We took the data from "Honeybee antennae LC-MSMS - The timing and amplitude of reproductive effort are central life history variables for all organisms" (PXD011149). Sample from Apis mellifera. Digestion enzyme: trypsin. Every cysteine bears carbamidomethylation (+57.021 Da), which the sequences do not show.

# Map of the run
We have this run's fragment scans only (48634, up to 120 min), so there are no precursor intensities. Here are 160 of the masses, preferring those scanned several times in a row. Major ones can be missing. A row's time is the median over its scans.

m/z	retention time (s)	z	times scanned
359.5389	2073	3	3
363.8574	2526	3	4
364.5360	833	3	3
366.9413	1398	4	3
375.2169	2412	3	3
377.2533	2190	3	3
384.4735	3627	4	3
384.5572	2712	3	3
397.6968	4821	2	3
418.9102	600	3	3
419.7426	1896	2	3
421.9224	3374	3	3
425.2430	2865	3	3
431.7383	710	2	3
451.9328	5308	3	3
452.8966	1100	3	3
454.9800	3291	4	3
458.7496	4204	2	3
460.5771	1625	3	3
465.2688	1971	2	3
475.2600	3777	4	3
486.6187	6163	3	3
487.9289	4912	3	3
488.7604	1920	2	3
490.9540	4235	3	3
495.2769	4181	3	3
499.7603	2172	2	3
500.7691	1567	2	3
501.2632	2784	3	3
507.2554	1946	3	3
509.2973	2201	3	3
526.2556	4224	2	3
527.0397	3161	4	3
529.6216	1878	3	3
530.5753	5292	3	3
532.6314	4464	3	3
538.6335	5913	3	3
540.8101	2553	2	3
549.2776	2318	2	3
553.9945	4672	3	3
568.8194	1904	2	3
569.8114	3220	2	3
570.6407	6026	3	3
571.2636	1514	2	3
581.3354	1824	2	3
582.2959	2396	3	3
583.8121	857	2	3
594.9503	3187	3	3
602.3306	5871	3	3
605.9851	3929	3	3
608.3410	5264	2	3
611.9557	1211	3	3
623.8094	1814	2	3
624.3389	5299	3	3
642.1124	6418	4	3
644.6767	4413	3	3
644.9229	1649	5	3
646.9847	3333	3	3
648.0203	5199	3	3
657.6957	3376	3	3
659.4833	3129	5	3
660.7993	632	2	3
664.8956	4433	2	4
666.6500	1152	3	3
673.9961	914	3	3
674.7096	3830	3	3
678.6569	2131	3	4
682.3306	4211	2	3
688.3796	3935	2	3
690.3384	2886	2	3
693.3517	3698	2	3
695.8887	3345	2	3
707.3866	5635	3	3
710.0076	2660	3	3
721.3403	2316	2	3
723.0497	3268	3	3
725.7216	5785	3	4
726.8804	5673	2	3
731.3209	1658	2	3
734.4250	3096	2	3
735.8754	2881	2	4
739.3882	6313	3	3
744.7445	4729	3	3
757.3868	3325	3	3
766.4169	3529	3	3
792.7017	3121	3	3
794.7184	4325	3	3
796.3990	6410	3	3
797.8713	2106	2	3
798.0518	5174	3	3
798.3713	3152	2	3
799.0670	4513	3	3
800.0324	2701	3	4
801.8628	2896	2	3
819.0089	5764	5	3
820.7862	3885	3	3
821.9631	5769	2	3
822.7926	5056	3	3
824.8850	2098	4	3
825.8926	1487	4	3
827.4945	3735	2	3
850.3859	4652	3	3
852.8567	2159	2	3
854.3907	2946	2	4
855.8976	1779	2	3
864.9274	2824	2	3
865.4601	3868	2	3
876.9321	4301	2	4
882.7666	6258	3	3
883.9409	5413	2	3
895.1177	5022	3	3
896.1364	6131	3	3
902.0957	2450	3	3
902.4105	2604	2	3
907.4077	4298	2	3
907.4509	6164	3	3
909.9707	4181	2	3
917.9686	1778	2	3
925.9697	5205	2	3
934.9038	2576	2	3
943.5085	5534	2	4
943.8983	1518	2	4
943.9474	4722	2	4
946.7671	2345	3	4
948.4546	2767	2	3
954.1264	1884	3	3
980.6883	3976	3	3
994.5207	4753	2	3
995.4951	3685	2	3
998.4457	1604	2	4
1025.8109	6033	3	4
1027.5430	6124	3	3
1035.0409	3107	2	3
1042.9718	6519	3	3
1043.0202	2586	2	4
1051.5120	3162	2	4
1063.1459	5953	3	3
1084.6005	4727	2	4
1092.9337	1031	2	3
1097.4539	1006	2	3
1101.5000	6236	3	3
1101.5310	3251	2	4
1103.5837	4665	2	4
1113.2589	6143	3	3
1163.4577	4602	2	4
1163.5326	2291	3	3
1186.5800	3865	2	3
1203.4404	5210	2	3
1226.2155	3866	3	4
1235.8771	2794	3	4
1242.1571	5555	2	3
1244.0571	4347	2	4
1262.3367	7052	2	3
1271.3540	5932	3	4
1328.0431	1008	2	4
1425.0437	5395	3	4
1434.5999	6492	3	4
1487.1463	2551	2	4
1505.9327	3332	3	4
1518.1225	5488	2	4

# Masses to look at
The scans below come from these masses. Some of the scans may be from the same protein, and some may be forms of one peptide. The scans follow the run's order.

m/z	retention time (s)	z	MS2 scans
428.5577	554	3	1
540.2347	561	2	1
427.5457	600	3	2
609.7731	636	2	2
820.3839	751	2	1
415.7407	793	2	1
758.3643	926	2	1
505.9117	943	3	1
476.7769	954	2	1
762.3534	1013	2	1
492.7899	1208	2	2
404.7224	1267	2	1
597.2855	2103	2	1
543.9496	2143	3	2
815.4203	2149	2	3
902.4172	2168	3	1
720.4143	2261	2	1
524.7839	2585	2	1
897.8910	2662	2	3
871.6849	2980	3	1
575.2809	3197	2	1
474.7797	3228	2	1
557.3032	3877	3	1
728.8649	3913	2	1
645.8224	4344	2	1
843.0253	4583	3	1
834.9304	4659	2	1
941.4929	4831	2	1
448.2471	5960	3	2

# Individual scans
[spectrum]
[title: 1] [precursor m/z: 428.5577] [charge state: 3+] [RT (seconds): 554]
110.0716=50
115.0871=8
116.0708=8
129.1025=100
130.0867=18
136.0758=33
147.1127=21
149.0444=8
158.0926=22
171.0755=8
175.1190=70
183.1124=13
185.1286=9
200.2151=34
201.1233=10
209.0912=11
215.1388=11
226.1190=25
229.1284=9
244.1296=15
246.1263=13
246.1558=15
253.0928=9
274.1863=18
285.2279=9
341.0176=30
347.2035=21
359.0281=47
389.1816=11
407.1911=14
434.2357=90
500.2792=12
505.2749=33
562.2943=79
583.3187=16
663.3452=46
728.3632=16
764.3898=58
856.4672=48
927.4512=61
Assignment: IDKYTTGASTAR, probability 99%
Peak annotations: [(434.24, "y4"), (562.29, "y6"), (175.12, "y1"), (927.45, "y9"), (764.39, "y8"), (663.35, "y7"), (505.27, "y5"), (136.08, "immonium Y"), (158.09, "y1-NH3"), (347.20, "y3"), (244.13, "int(DK)"), (246.16, "y2"), (407.19, "int(DKY)"), (201.12, "a2"), (229.13, "y2-NH3")]

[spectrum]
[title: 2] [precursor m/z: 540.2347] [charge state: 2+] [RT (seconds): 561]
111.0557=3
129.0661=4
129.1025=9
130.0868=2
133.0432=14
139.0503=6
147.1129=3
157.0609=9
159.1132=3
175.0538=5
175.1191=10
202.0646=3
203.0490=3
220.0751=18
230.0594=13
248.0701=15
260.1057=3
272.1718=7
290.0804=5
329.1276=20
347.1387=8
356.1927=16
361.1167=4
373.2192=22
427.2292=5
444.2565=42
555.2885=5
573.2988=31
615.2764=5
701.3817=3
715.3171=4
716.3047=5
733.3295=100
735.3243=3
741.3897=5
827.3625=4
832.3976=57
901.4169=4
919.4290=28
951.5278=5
Assignment: CSVCEAPTR, probability 99%
Peak annotations: [(733.33, "y6"), (832.40, "y7"), (444.26, "y4"), (573.30, "y5"), (919.43, "y8"), (373.22, "y3"), (329.13, "b3-H2O"), (220.08, "a2"), (356.19, "y3-NH3"), (248.07, "b2"), (133.04, "a1"), (230.06, "b2-H2O"), (175.12, "y1"), (347.14, "b3"), (716.30, "y6-NH3"), (555.29, "y5-H2O"), (290.08, "int(CE)"), (427.23, "y4-NH3"), (901.42, "y8-H2O"), (361.12, "int(CEA)"), (715.32, "y6-H2O"), (260.11, "int(VC)")]

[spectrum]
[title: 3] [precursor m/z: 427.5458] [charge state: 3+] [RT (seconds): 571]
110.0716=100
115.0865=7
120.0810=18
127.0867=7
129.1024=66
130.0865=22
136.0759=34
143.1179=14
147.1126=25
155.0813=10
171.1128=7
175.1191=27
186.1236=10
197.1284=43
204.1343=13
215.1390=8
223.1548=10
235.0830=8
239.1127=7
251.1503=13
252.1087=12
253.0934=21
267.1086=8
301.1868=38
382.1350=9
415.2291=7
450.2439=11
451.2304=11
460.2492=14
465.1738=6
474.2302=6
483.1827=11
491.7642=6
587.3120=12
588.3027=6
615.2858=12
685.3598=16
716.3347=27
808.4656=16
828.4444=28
Assignment: DHETLSTHNVK, probability 99%
Peak annotations: [(110.07, "immonium H"), (129.10, "y1-H2O"), (147.11, "y1"), (130.09, "y1-NH3"), (253.09, "b2"), (685.36, "y6"), (483.18, "b4"), (382.14, "b3"), (235.08, "b2-H2O"), (465.17, "b4-H2O")]

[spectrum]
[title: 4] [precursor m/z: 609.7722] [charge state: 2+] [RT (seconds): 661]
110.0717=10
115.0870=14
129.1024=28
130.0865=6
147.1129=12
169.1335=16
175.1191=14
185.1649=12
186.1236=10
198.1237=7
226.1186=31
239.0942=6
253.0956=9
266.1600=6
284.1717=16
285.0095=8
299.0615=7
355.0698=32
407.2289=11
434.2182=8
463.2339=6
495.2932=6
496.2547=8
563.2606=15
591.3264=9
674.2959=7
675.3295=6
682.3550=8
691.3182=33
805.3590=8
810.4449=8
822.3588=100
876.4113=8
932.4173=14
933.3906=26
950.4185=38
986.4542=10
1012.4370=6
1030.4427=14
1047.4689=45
Assignment: GNPQMQEQMR, probability 99%
Peak annotations: [(822.36, "y6"), (1047.47, "y8"), (950.42, "y7"), (691.32, "y5"), (226.12, "int(PQ)"), (933.39, "y7-NH3"), (563.26, "y4"), (175.12, "y1"), (1030.44, "y8-NH3"), (434.22, "y3"), (198.12, "int(PQ-CO)"), (674.30, "y5-NH3")]

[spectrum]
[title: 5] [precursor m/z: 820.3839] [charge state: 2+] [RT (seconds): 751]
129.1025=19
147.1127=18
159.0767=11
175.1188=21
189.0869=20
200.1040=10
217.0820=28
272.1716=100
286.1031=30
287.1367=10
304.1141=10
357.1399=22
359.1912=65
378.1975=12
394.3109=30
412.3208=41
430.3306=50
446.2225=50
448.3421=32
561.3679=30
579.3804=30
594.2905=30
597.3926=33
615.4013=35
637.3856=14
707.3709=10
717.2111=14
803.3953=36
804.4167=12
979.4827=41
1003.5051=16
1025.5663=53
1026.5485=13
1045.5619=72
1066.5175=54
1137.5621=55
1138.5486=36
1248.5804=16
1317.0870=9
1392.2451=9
Assignment: SESAQASGTNISCVTK, probability 99%
Peak annotations: [(1137.56, "y11"), (1066.52, "y10"), (979.48, "y9"), (286.10, "b3-H2O"), (594.29, "y5"), (217.08, "b2"), (357.14, "b4-H2O"), (189.09, "a2"), (129.10, "y1-H2O"), (147.11, "y1"), (1248.58, "y12-NH3"), (304.11, "b3"), (287.14, "int(SAQ)"), (707.37, "y6")]

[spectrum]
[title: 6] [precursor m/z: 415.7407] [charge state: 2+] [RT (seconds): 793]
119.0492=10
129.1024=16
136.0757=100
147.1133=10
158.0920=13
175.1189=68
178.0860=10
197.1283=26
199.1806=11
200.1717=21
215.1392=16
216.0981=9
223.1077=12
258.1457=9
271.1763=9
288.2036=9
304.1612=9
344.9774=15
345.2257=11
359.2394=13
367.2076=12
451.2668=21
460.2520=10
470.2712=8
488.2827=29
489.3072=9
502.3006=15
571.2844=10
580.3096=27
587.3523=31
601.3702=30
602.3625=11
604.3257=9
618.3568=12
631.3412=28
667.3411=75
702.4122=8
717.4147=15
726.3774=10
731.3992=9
Assignment: QTIELAR, probability 95%
Peak annotations: [(175.12, "y1"), (601.37, "y5"), (488.28, "y4"), (359.24, "y3"), (158.09, "y1-NH3"), (702.41, "y6"), (470.27, "y4-H2O")]

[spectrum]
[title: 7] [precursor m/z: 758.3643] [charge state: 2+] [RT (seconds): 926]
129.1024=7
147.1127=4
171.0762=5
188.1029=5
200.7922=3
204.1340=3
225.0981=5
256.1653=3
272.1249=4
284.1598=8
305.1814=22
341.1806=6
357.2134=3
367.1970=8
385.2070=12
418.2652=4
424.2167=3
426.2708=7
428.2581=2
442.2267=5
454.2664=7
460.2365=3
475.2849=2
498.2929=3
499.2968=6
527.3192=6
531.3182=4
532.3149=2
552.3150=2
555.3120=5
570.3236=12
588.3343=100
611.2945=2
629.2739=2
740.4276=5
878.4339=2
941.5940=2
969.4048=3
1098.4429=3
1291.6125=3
Assignment: SHGQDLGTAGSCVVK, probability 60%
Peak annotations: [(129.10, "y1-H2O"), (225.10, "b2"), (147.11, "y1"), (1291.61, "y13"), (878.43, "y9")]

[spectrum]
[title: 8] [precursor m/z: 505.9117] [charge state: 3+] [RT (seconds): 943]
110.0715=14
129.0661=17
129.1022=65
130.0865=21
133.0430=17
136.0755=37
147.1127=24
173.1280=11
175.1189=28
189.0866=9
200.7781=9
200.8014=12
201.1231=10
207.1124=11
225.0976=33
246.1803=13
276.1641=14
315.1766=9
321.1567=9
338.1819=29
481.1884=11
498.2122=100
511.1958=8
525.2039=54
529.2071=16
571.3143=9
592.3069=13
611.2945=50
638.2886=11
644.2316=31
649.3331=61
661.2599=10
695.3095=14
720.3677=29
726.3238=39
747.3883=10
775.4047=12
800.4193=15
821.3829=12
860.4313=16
Assignment: SHGQDLGTAGSCVVK, probability 99%
Peak annotations: [(129.10, "y1-H2O"), (649.33, "y6"), (525.20, "b5"), (225.10, "b2"), (720.37, "y7"), (147.11, "y1"), (130.09, "y1-NH3"), (133.04, "immonium C(cam)"), (860.43, "y9-H2O"), (110.07, "immonium H"), (695.31, "b7"), (592.31, "y5"), (246.18, "y2"), (638.29, "b6"), (173.13, "y3^2+")]

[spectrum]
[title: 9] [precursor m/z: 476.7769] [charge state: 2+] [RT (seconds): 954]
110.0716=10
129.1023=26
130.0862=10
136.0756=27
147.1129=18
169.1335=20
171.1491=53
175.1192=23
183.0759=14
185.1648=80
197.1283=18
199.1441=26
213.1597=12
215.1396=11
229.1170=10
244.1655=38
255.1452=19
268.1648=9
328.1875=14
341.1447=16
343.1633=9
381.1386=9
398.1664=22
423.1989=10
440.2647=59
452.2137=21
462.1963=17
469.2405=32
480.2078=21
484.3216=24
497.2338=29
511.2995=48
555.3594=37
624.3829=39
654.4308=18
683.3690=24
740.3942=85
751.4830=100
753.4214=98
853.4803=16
Assignment: VLGPNEVPK, probability 99%
Peak annotations: [(740.39, "y7"), (185.16, "a2"), (244.17, "y2"), (129.10, "y1-H2O"), (683.37, "y6"), (398.17, "int(GPNE)"), (147.11, "y1"), (853.48, "y8"), (341.14, "int(PNE)"), (213.16, "b2"), (130.09, "y1-NH3"), (268.16, "int(LGP)"), (343.16, "int(NEV)")]
Probably mixed in: VVEIAPAPR, charge 2, m/z 476.28; its peaks: y1 175.12, b2 199.14, b3 328.19, y4 440.26, y5 511.30, y6 624.38, y7 753.42

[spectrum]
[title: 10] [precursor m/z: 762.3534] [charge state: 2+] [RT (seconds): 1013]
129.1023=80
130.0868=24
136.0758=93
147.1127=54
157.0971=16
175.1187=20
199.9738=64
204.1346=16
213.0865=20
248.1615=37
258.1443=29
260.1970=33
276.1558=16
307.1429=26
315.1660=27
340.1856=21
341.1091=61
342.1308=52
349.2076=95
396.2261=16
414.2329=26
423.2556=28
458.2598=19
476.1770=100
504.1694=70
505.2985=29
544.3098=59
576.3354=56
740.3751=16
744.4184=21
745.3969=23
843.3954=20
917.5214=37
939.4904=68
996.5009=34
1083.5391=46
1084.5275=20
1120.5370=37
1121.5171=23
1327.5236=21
Assignment: STTNPYQNDLNEK, probability 90%
Peak annotations: [(136.08, "immonium Y"), (129.10, "y1-H2O"), (147.11, "y1"), (1120.54, "y9"), (258.14, "y2-H2O"), (130.09, "y1-NH3"), (843.40, "y7-NH3"), (276.16, "y2")]

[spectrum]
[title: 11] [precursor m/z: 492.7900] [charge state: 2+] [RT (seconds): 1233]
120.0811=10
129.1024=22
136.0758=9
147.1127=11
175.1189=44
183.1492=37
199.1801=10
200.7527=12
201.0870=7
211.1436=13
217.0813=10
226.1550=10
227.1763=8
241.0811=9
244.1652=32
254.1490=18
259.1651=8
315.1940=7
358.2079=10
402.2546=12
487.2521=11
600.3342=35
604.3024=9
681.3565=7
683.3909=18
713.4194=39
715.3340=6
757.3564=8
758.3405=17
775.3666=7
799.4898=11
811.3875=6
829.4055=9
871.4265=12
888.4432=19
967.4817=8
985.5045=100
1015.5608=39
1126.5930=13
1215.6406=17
Assignment: GTILLENPK, probability 99%
Peak annotations: [(713.42, "y6"), (600.33, "y5"), (244.17, "y2"), (129.10, "y1-H2O"), (254.15, "b3-H2O"), (147.11, "y1"), (487.25, "y4"), (226.16, "y2-H2O"), (358.21, "y3")]

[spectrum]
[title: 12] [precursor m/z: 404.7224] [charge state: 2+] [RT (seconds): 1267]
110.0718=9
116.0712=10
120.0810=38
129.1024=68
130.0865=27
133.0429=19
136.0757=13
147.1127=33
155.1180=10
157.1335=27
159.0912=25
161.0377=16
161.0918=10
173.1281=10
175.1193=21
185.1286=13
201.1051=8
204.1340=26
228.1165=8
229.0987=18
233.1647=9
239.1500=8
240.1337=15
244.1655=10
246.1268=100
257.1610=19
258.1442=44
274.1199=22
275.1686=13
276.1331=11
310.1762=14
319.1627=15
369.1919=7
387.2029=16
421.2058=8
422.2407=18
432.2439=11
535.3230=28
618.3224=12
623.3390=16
Assignment: CLIFAGK, probability 98%
Peak annotations: [(246.13, "a2"), (129.10, "y1-H2O"), (258.14, "y3-NH3"), (120.08, "immonium F"), (147.11, "y1"), (535.32, "y5"), (130.09, "y1-NH3"), (204.13, "y2"), (274.12, "b2"), (133.04, "a1"), (257.16, "y3-H2O"), (422.24, "y4"), (387.20, "b3"), (275.17, "y3"), (276.13, "int(FAG)"), (369.19, "b3-H2O")]

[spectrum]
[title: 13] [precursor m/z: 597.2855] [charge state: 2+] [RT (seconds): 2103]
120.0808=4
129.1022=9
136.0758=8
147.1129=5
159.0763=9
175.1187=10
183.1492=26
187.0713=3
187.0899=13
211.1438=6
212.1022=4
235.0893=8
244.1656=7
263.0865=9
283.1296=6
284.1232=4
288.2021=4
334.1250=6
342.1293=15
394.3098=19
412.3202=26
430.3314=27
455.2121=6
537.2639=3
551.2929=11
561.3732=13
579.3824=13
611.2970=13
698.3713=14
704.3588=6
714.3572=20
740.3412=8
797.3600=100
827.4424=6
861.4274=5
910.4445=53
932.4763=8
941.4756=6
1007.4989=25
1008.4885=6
Assignment: DAPLGECYLR, probability 99%
Peak annotations: [(797.36, "y6"), (910.44, "y7"), (183.15, "int(PL-CO)"), (1007.50, "y8"), (611.30, "y4"), (175.12, "y1"), (159.08, "a2"), (740.34, "y5"), (136.08, "immonium Y"), (211.14, "int(PL)"), (288.20, "y2"), (284.12, "b3"), (187.07, "b2")]

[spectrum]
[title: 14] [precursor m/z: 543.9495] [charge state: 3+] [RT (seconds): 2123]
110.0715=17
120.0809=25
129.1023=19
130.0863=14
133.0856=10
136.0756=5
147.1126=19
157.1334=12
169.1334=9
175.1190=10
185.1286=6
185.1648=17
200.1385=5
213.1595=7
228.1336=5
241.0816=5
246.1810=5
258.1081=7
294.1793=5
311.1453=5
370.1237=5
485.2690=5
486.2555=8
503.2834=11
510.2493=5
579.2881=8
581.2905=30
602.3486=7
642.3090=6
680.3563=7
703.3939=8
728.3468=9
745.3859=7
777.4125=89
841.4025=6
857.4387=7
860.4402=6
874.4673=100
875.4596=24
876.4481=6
Assignment: ALQEEALGDTVQEVK, probability 99%
Peak annotations: [(129.10, "y1-H2O"), (147.11, "y1"), (130.09, "y1-NH3"), (157.13, "a2"), (503.28, "y4"), (703.39, "y6"), (486.26, "y4-NH3"), (602.35, "y5"), (857.44, "y8-H2O"), (185.13, "b2"), (642.31, "b6"), (246.18, "y2"), (485.27, "y4-H2O")]

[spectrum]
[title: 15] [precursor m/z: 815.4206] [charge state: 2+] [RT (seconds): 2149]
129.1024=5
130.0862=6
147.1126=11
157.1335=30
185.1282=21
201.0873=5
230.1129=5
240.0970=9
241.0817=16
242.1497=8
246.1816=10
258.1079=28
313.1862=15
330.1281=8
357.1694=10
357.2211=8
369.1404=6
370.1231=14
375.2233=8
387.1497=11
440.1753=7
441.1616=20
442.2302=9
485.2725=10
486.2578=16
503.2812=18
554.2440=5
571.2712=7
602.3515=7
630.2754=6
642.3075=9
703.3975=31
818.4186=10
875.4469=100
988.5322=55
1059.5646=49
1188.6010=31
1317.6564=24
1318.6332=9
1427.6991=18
Same neutral mass as scan 14, at another charge and at about the same time. The peaks in common include scan 14's b2, b6, y1, y2, y4, y5 and y6.
Assignment: ALQEEALGDTVQEVK, probability 99%
Peak annotations: [(875.45, "y8"), (988.53, "y9"), (1059.56, "y10"), (703.40, "y6"), (1188.60, "y11"), (157.13, "a2"), (258.11, "int(QE)"), (1317.66, "y12"), (185.13, "b2"), (503.28, "y4"), (1427.70, "y13-H2O"), (486.26, "y4-NH3"), (313.19, "b3"), (147.11, "y1"), (387.15, "int(QEE)"), (246.18, "y2"), (818.42, "y7"), (485.27, "y4-H2O"), (442.23, "b4"), (642.31, "b6"), (240.10, "int(QE-H2O)"), (330.13, "int(EEA)"), (375.22, "y3"), (242.15, "int(LQ)"), (602.35, "y5"), (571.27, "b5"), (369.14, "int(QEE-H2O)"), (130.09, "y1-NH3"), (201.09, "int(EA)"), (230.11, "int(QE-CO)"), (554.24, "b5-NH3"), (129.10, "y1-H2O")]

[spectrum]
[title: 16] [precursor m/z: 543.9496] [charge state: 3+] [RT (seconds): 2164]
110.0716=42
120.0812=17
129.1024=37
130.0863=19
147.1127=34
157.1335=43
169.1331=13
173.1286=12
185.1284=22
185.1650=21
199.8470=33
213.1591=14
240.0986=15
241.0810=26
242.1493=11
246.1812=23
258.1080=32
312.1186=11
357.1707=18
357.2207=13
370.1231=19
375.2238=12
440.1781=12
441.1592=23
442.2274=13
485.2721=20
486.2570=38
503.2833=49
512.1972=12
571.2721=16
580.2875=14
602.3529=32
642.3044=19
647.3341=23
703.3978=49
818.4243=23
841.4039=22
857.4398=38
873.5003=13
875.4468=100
The same precursor as scan 14. The peaks in common include scan 14's b2, b6, y1, y2, y4, y5 and y6.
Assignment: ALQEEALGDTVQEVK, probability 99%
Peak annotations: [(875.45, "y8"), (503.28, "y4"), (703.40, "y6"), (157.13, "a2"), (486.26, "y4-NH3"), (857.44, "y8-H2O"), (129.10, "y1-H2O"), (147.11, "y1"), (258.11, "int(QE)"), (602.35, "y5"), (818.42, "y7"), (246.18, "y2"), (185.13, "b2"), (485.27, "y4-H2O"), (130.09, "y1-NH3"), (642.30, "b6"), (571.27, "b5"), (240.10, "int(QE-H2O)"), (442.23, "b4"), (375.22, "y3"), (242.15, "int(LQ)")]

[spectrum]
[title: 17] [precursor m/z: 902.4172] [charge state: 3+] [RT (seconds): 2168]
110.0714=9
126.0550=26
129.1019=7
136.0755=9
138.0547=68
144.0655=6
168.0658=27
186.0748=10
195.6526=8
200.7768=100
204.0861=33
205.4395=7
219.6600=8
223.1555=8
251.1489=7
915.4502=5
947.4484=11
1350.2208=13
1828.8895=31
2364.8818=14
Assignment: unassigned

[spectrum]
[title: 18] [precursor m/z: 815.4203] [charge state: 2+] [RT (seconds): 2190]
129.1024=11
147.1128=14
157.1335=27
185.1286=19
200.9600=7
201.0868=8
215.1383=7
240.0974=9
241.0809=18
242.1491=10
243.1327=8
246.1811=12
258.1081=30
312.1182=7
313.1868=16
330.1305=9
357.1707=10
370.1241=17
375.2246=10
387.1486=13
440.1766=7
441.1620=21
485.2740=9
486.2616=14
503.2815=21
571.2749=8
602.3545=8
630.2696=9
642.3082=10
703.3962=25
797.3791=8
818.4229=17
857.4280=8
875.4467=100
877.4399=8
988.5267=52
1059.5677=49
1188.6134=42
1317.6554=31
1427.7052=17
The same precursor as scan 15. The peaks in common include that scan's y5, y6, y7, y8, y9, y10, y11 and y12.
Assignment: ALQEEALGDTVQEVK, probability 99%
Peak annotations: [(875.45, "y8"), (988.53, "y9"), (1059.57, "y10"), (1188.61, "y11"), (1317.66, "y12"), (258.11, "int(QE)"), (157.13, "a2"), (703.40, "y6"), (503.28, "y4"), (185.13, "b2"), (818.42, "y7"), (1427.71, "y13-H2O"), (313.19, "b3"), (486.26, "y4-NH3"), (147.11, "y1"), (387.15, "int(QEE)"), (246.18, "y2"), (129.10, "y1-H2O"), (242.15, "int(LQ)"), (642.31, "b6"), (375.22, "y3"), (240.10, "int(QE-H2O)"), (485.27, "y4-H2O"), (330.13, "int(EEA)"), (602.35, "y5"), (857.43, "y8-H2O"), (571.27, "b5"), (201.09, "int(EA)"), (312.12, "int(EEA-H2O)")]

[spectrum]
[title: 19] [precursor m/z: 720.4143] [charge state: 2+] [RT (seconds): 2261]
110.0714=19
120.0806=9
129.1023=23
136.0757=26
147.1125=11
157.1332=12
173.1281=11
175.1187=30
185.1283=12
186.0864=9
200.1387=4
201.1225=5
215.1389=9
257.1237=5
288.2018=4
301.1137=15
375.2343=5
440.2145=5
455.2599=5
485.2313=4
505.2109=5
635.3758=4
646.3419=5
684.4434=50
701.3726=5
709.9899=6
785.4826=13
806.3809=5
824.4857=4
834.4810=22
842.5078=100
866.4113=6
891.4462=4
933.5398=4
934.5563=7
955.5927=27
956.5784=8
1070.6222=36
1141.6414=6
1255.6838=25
Assignment: IAGGADLGTPIVVTR, probability 99%
Peak annotations: [(842.51, "y8"), (684.44, "y6"), (1070.62, "y10"), (175.12, "y1"), (955.59, "y9"), (1255.68, "y13"), (301.11, "int(GGAD)"), (785.48, "y7"), (185.13, "b2"), (157.13, "a2"), (173.13, "int(VT-CO)"), (186.09, "int(AGG)"), (1141.64, "y11"), (201.12, "int(VT)"), (375.23, "y3"), (257.12, "int(AGGA)"), (485.23, "b6"), (824.49, "y8-H2O")]

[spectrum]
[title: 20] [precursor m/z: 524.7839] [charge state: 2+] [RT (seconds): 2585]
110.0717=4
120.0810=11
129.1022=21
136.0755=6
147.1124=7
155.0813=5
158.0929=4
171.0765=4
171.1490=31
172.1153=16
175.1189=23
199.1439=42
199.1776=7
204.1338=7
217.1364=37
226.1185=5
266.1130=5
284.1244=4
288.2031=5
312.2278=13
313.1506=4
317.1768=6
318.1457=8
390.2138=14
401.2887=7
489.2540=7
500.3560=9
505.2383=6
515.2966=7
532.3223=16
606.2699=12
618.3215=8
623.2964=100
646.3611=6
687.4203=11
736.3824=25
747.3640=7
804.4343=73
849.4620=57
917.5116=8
Assignment: MISANPFLR, probability 99%
Peak annotations: [(804.43, "y7"), (217.14, "a2"), (175.12, "y1"), (532.32, "y4"), (120.08, "immonium F"), (917.51, "y8"), (515.30, "y4-NH3"), (646.36, "y5"), (288.20, "y2"), (158.09, "y1-NH3")]

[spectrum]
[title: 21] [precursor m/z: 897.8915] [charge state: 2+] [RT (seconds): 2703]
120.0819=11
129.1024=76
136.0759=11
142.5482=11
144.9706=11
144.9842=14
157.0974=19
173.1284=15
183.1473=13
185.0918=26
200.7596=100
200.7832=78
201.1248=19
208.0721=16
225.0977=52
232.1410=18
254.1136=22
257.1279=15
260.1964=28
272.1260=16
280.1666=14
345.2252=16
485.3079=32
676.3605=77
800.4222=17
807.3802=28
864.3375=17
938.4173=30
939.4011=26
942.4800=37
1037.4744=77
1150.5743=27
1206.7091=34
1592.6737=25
Assignment: DNDGDQIVMSSEDELK, probability 90%
Peak annotations: [(1037.47, "y9"), (129.10, "y1-H2O"), (938.42, "y8"), (807.38, "y7"), (260.20, "y2"), (1150.57, "y10")]

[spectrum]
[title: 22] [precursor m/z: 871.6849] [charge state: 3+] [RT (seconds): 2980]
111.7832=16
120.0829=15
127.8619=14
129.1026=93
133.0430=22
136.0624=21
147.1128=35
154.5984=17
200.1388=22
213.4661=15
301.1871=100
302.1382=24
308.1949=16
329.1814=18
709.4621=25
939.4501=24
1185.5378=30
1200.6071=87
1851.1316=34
Assignment: no reliable match

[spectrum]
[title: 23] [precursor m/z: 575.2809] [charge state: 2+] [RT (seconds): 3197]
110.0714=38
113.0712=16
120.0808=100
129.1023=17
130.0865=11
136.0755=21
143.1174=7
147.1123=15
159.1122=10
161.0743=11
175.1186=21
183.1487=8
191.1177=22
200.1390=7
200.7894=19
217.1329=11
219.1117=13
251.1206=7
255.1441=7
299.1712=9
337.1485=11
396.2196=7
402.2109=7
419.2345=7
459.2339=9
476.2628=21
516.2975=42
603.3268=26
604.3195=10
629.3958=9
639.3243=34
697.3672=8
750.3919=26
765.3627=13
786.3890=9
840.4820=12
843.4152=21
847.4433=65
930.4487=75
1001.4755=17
Assignment: GMNPFSPFPR, probability 98%
Peak annotations: [(120.08, "immonium F"), (847.44, "y7"), (516.30, "y4"), (750.39, "y6"), (603.33, "y5"), (175.12, "y1"), (161.07, "a2"), (402.21, "y3-NH3"), (255.14, "y2-NH3"), (419.23, "y3")]
Probably mixed in: FASGFYGPFR, charge 2, m/z 574.78; its peaks: b2 219.11, y4 476.26, y5 639.32, y6 786.39, y7 843.42, y8 930.45, y9 1001.48

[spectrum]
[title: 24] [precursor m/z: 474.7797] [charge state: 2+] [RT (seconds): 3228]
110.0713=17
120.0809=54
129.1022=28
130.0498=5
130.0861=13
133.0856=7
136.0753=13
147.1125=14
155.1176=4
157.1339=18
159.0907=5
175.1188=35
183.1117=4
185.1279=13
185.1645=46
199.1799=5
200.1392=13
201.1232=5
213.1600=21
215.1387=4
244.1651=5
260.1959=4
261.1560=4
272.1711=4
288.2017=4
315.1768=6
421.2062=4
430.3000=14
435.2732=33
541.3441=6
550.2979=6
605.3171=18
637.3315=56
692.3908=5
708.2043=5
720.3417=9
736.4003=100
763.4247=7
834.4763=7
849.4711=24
Assignment: VLVSDFLR, probability 99%
Peak annotations: [(736.40, "y6"), (637.33, "y5"), (120.08, "immonium F"), (185.16, "a2"), (175.12, "y1"), (435.27, "y3"), (213.16, "b2"), (550.30, "y4"), (288.20, "y2")]

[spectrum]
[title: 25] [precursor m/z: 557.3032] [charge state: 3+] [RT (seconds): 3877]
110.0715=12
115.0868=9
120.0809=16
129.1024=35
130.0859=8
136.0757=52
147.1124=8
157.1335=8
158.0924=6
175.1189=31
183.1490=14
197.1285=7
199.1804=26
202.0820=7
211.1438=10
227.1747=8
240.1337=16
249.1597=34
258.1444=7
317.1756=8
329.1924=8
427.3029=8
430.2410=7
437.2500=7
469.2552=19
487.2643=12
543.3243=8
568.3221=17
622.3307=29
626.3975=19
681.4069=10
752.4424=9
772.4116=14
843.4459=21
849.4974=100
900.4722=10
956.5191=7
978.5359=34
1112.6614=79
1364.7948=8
Assignment: LYSAEKEPALVFFR, probability 99%
Peak annotations: [(849.50, "y7"), (136.08, "immonium Y"), (249.16, "a2"), (978.54, "y8"), (175.12, "y1"), (469.26, "y3"), (568.32, "y4"), (120.08, "immonium F"), (240.13, "int(EK-H2O)"), (681.41, "y5"), (752.44, "y6"), (258.14, "int(EK)"), (158.09, "y1-NH3")]

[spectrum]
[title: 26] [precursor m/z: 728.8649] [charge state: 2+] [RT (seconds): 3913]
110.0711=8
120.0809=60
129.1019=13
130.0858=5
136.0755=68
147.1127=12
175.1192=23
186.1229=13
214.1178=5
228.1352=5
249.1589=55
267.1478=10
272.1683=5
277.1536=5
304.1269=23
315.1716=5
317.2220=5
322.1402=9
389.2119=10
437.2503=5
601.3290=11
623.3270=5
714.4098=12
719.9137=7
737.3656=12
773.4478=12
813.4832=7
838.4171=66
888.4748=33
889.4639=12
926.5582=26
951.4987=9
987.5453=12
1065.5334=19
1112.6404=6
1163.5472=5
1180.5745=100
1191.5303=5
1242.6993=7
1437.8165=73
Assignment: YIDNLTNWYVR, probability 99%
Peak annotations: [(1180.57, "y9"), (136.08, "immonium Y"), (838.42, "y6"), (249.16, "a2"), (175.12, "y1"), (1065.53, "y8"), (737.37, "y5"), (951.50, "y7"), (437.25, "y3"), (277.15, "b2"), (623.33, "y4"), (1163.55, "y9-NH3"), (228.14, "int(NL)")]

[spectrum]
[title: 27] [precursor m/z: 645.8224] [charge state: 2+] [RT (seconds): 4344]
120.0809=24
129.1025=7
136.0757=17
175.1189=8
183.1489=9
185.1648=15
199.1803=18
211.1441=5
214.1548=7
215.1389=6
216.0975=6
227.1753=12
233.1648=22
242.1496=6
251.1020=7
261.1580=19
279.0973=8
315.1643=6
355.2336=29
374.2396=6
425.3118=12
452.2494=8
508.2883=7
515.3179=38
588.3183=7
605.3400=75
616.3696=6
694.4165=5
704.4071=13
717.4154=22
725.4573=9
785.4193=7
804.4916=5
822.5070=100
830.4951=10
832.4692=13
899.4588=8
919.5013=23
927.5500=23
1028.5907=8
Assignment: YDINSFVSFAK, probability 90%
Peak annotations: [(120.08, "immonium F"), (136.08, "immonium Y"), (899.46, "y8"), (452.25, "y4"), (279.10, "b2"), (129.10, "y1-H2O"), (251.10, "a2"), (785.42, "y7")]
Probably mixed in: FLTPITLELGGK, charge 2, m/z 644.88; its peaks: b2 261.16, y4 374.24, y6 616.37, y7 717.42, y8 830.50, y9 927.55

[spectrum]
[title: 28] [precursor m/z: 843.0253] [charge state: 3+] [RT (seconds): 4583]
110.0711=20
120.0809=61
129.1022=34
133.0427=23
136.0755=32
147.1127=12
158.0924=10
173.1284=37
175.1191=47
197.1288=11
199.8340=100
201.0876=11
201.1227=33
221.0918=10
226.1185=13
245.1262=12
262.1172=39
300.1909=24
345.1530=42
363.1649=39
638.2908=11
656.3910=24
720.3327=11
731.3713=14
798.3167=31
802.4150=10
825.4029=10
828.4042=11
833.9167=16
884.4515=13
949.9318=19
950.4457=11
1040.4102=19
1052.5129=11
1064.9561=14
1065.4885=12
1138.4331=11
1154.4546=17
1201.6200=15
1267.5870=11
Assignment: FNTMPFTFCNLNNQCNYADR, probability 90%
Peak annotations: [(120.08, "immonium F"), (175.12, "y1"), (345.15, "b3-H2O"), (363.16, "b3"), (262.12, "b2"), (136.08, "immonium Y"), (798.32, "y6"), (133.04, "immonium C(cam)"), (1040.41, "y8"), (1154.45, "y9"), (638.29, "y5"), (158.09, "y1-NH3")]

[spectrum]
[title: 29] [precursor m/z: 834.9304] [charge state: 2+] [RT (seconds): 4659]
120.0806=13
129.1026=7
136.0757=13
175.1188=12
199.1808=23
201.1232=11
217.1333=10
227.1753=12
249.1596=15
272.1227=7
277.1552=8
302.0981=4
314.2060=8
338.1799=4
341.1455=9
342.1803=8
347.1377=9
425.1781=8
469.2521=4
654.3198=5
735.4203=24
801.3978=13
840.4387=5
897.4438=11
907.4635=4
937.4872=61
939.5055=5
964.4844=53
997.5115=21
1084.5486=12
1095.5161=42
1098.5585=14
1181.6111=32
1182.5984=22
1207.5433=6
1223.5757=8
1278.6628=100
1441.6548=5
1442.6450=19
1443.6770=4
Assignment: IYNPPFPYFQNLR, probability 99%
Peak annotations: [(1278.66, "y10"), (937.49, "y7"), (1181.61, "y9"), (249.16, "a2"), (136.08, "immonium Y"), (120.08, "immonium F"), (1084.55, "y8"), (175.12, "y1"), (277.16, "b2"), (342.18, "int(PPF)"), (840.44, "y6"), (469.25, "y7^2+")]

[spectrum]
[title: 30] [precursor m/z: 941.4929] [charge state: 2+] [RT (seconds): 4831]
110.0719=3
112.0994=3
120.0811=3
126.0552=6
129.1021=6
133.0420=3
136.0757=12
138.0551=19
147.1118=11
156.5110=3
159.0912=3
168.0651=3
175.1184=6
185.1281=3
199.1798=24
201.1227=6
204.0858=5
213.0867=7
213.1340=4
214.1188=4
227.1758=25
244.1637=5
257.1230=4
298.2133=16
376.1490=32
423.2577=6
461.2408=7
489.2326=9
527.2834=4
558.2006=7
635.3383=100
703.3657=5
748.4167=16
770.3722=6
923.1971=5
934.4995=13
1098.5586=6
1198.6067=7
Assignment: LLAANSNTYWIPDYIK, probability 99%
Peak annotations: [(635.34, "y5"), (376.15, "int(PDY)"), (227.18, "b2"), (199.18, "a2"), (748.42, "y6"), (298.21, "b3"), (934.50, "y7"), (136.08, "immonium Y"), (147.11, "y1"), (489.23, "int(IPDY)"), (1198.61, "y9"), (213.09, "int(PD)"), (129.10, "y1-H2O"), (423.26, "y3"), (257.12, "int(AAN)"), (185.13, "int(LA)"), (159.09, "immonium W")]

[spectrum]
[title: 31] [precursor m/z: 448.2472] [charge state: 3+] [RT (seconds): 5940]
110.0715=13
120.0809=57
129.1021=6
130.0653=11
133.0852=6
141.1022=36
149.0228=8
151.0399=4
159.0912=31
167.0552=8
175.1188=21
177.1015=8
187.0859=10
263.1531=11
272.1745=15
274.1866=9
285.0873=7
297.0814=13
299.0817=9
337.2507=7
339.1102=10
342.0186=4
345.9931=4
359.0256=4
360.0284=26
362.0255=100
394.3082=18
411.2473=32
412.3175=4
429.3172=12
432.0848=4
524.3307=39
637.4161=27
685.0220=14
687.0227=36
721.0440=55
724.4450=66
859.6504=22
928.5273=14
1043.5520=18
Assignment: LWDGFSLLHVR, probability 99%
Peak annotations: [(724.45, "y6"), (120.08, "immonium F"), (524.33, "y4"), (411.25, "y3"), (159.09, "immonium W"), (637.42, "y5"), (175.12, "y1"), (1043.55, "y9"), (272.17, "a2"), (928.53, "y8"), (110.07, "immonium H"), (274.19, "y2")]

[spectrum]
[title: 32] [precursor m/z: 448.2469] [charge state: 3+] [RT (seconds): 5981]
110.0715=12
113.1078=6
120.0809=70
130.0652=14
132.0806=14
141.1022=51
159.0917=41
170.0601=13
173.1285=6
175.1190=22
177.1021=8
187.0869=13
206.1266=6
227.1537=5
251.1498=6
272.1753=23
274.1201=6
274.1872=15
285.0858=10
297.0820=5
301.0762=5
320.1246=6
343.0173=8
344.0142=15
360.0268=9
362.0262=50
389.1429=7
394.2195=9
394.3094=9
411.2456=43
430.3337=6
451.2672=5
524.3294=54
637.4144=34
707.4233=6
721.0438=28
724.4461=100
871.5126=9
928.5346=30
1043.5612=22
The same precursor as scan 31. The peaks in common include that scan's y1, y2, y3, y4, y5, y6, y8 and y9.
Assignment: LWDGFSLLHVR, probability 98%
Peak annotations: [(724.45, "y6"), (120.08, "immonium F"), (524.33, "y4"), (411.25, "y3"), (159.09, "immonium W"), (637.41, "y5"), (928.53, "y8"), (272.18, "a2"), (175.12, "y1"), (1043.56, "y9"), (274.19, "y2"), (110.07, "immonium H"), (394.22, "y3-NH3"), (871.51, "y7"), (206.13, "y3^2+"), (707.42, "y6-NH3"), (251.15, "int(LH)"), (320.12, "int(DGF)"), (451.27, "int(SLLH)")]

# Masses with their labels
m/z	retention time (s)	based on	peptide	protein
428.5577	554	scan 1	IDKYTTGASTAR	Thioredoxin domain-containing protein (A0A7M7TF71)
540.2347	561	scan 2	CSVCEAPTR	Collagen alpha-5(IV) chain (A0A7M7GSC9)
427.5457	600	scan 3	DHETLSTHNVK	Ubiquilin-like protein (A0A7M7GRK2)
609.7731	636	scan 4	GNPQMQEQMR	Ubiquilin-like protein (A0A7M7GRK2)
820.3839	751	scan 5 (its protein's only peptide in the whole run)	SESAQASGTNISCVTK	Alanine--tRNA ligase (A0A7M7R7B2) (rests on one peptide)
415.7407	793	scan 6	QTIELAR	Ubiquilin-like protein (A0A7M7GRK2)
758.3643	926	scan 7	SHGQDLGTAGSCVVK (uncertain)	Collagen alpha-5(IV) chain (A0A7M7GSC9), if the peptide is right
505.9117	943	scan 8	SHGQDLGTAGSCVVK	Collagen alpha-5(IV) chain (A0A7M7GSC9)
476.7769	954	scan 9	VLGPNEVPK	PDZ and LIM domain protein 3 isoform X1 (A0A7M7SQV0)
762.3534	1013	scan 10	STTNPYQNDLNEK	Sequestosome-1 (A0A7M7R5H0)
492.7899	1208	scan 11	GTILLENPK	Isoleucine--tRNA ligase, cytoplasmic (A0A7M7R9T5)
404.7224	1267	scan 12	CLIFAGK	Ubiquilin-like protein (A0A7M7GRK2)
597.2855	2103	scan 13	DAPLGECYLR	PDZ and LIM domain protein 3 isoform X1 (A0A7M7SQV0)
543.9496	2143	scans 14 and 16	ALQEEALGDTVQEVK	PDZ and LIM domain protein 3 isoform X1 (A0A7M7SQV0)
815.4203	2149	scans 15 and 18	ALQEEALGDTVQEVK	PDZ and LIM domain protein 3 isoform X1 (A0A7M7SQV0)
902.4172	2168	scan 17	unknown	-
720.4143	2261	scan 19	IAGGADLGTPIVVTR	PDZ and LIM domain protein 3 isoform X1 (A0A7M7SQV0)
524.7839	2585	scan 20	MISANPFLR	Ubiquilin-like protein (A0A7M7GRK2)
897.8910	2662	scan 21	DNDGDQIVMSSEDELK	Sequestosome-1 (A0A7M7R5H0)
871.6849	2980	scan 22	unknown	-
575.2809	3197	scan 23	GMNPFSPFPR	Collagen alpha-5(IV) chain (A0A7M7GSC9)
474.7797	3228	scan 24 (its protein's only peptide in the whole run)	VLVSDFLR	Golgin subfamily A member 2 (A0A7M7RAK4) (rests on one peptide)
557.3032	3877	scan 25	LYSAEKEPALVFFR	Thioredoxin domain-containing protein (A0A7M7TF71)
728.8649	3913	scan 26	YIDNLTNWYVR	Isoleucine--tRNA ligase, cytoplasmic (A0A7M7R9T5)
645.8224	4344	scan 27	YDINSFVSFAK	Thioredoxin domain-containing protein (A0A7M7TF71)
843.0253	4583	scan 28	FNTMPFTFCNLNNQCNYADR	Collagen alpha-5(IV) chain (A0A7M7GSC9)
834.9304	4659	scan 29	IYNPPFPYFQNLR	Isoleucine--tRNA ligase, cytoplasmic (A0A7M7R9T5)
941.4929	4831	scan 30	LLAANSNTYWIPDYIK	Isoleucine--tRNA ligase, cytoplasmic (A0A7M7R9T5)
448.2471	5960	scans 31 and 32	LWDGFSLLHVR	Collagen alpha-5(IV) chain (A0A7M7GSC9)

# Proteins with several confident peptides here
- Scans 1, 25 and 27: 3 peptides of Thioredoxin domain-containing protein (LOC411255, A0A7M7TF71). These scans cover residues 84-97, 183-194 and 220-230 of its 296 residues.
- Scans 2, 8, 23, 28, 31 and 32: 5 peptides of Collagen alpha-5(IV) chain (LOC408551, A0A7M7GSC9). These scans cover residues 1432-1441, 1553-1563, 1568-1602 and 1634-1642 of its 1833 residues. Scan 7 may belong here too.
- Scans 3, 4, 6, 12 and 20: 5 peptides of Ubiquilin-like protein (410054, A0A7M7GRK2). These scans cover residues 51-57, 61-71, 197-203 and 352-370 of its 529 residues.
- Scans 9, 13, 14, 15, 16, 18 and 19: 4 peptides of PDZ and LIM domain protein 3 isoform X1 (LOC726668, A0A7M7SQV0). These scans cover residues 24-38, 183-192, 227-235 and 282-296 of its 356 residues.
- Scans 10 and 21: 2 peptides of Sequestosome-1 (LOC408686, A0A7M7R5H0). These scans cover residues 57-72 and 102-114 of its 401 residues.
- Scans 11, 26, 29 and 30: 4 peptides of Isoleucine--tRNA ligase, cytoplasmic (551629, A0A7M7R9T5). These scans cover residues 288-300, 426-441, 727-737 and 1196-1204 of its 1246 residues.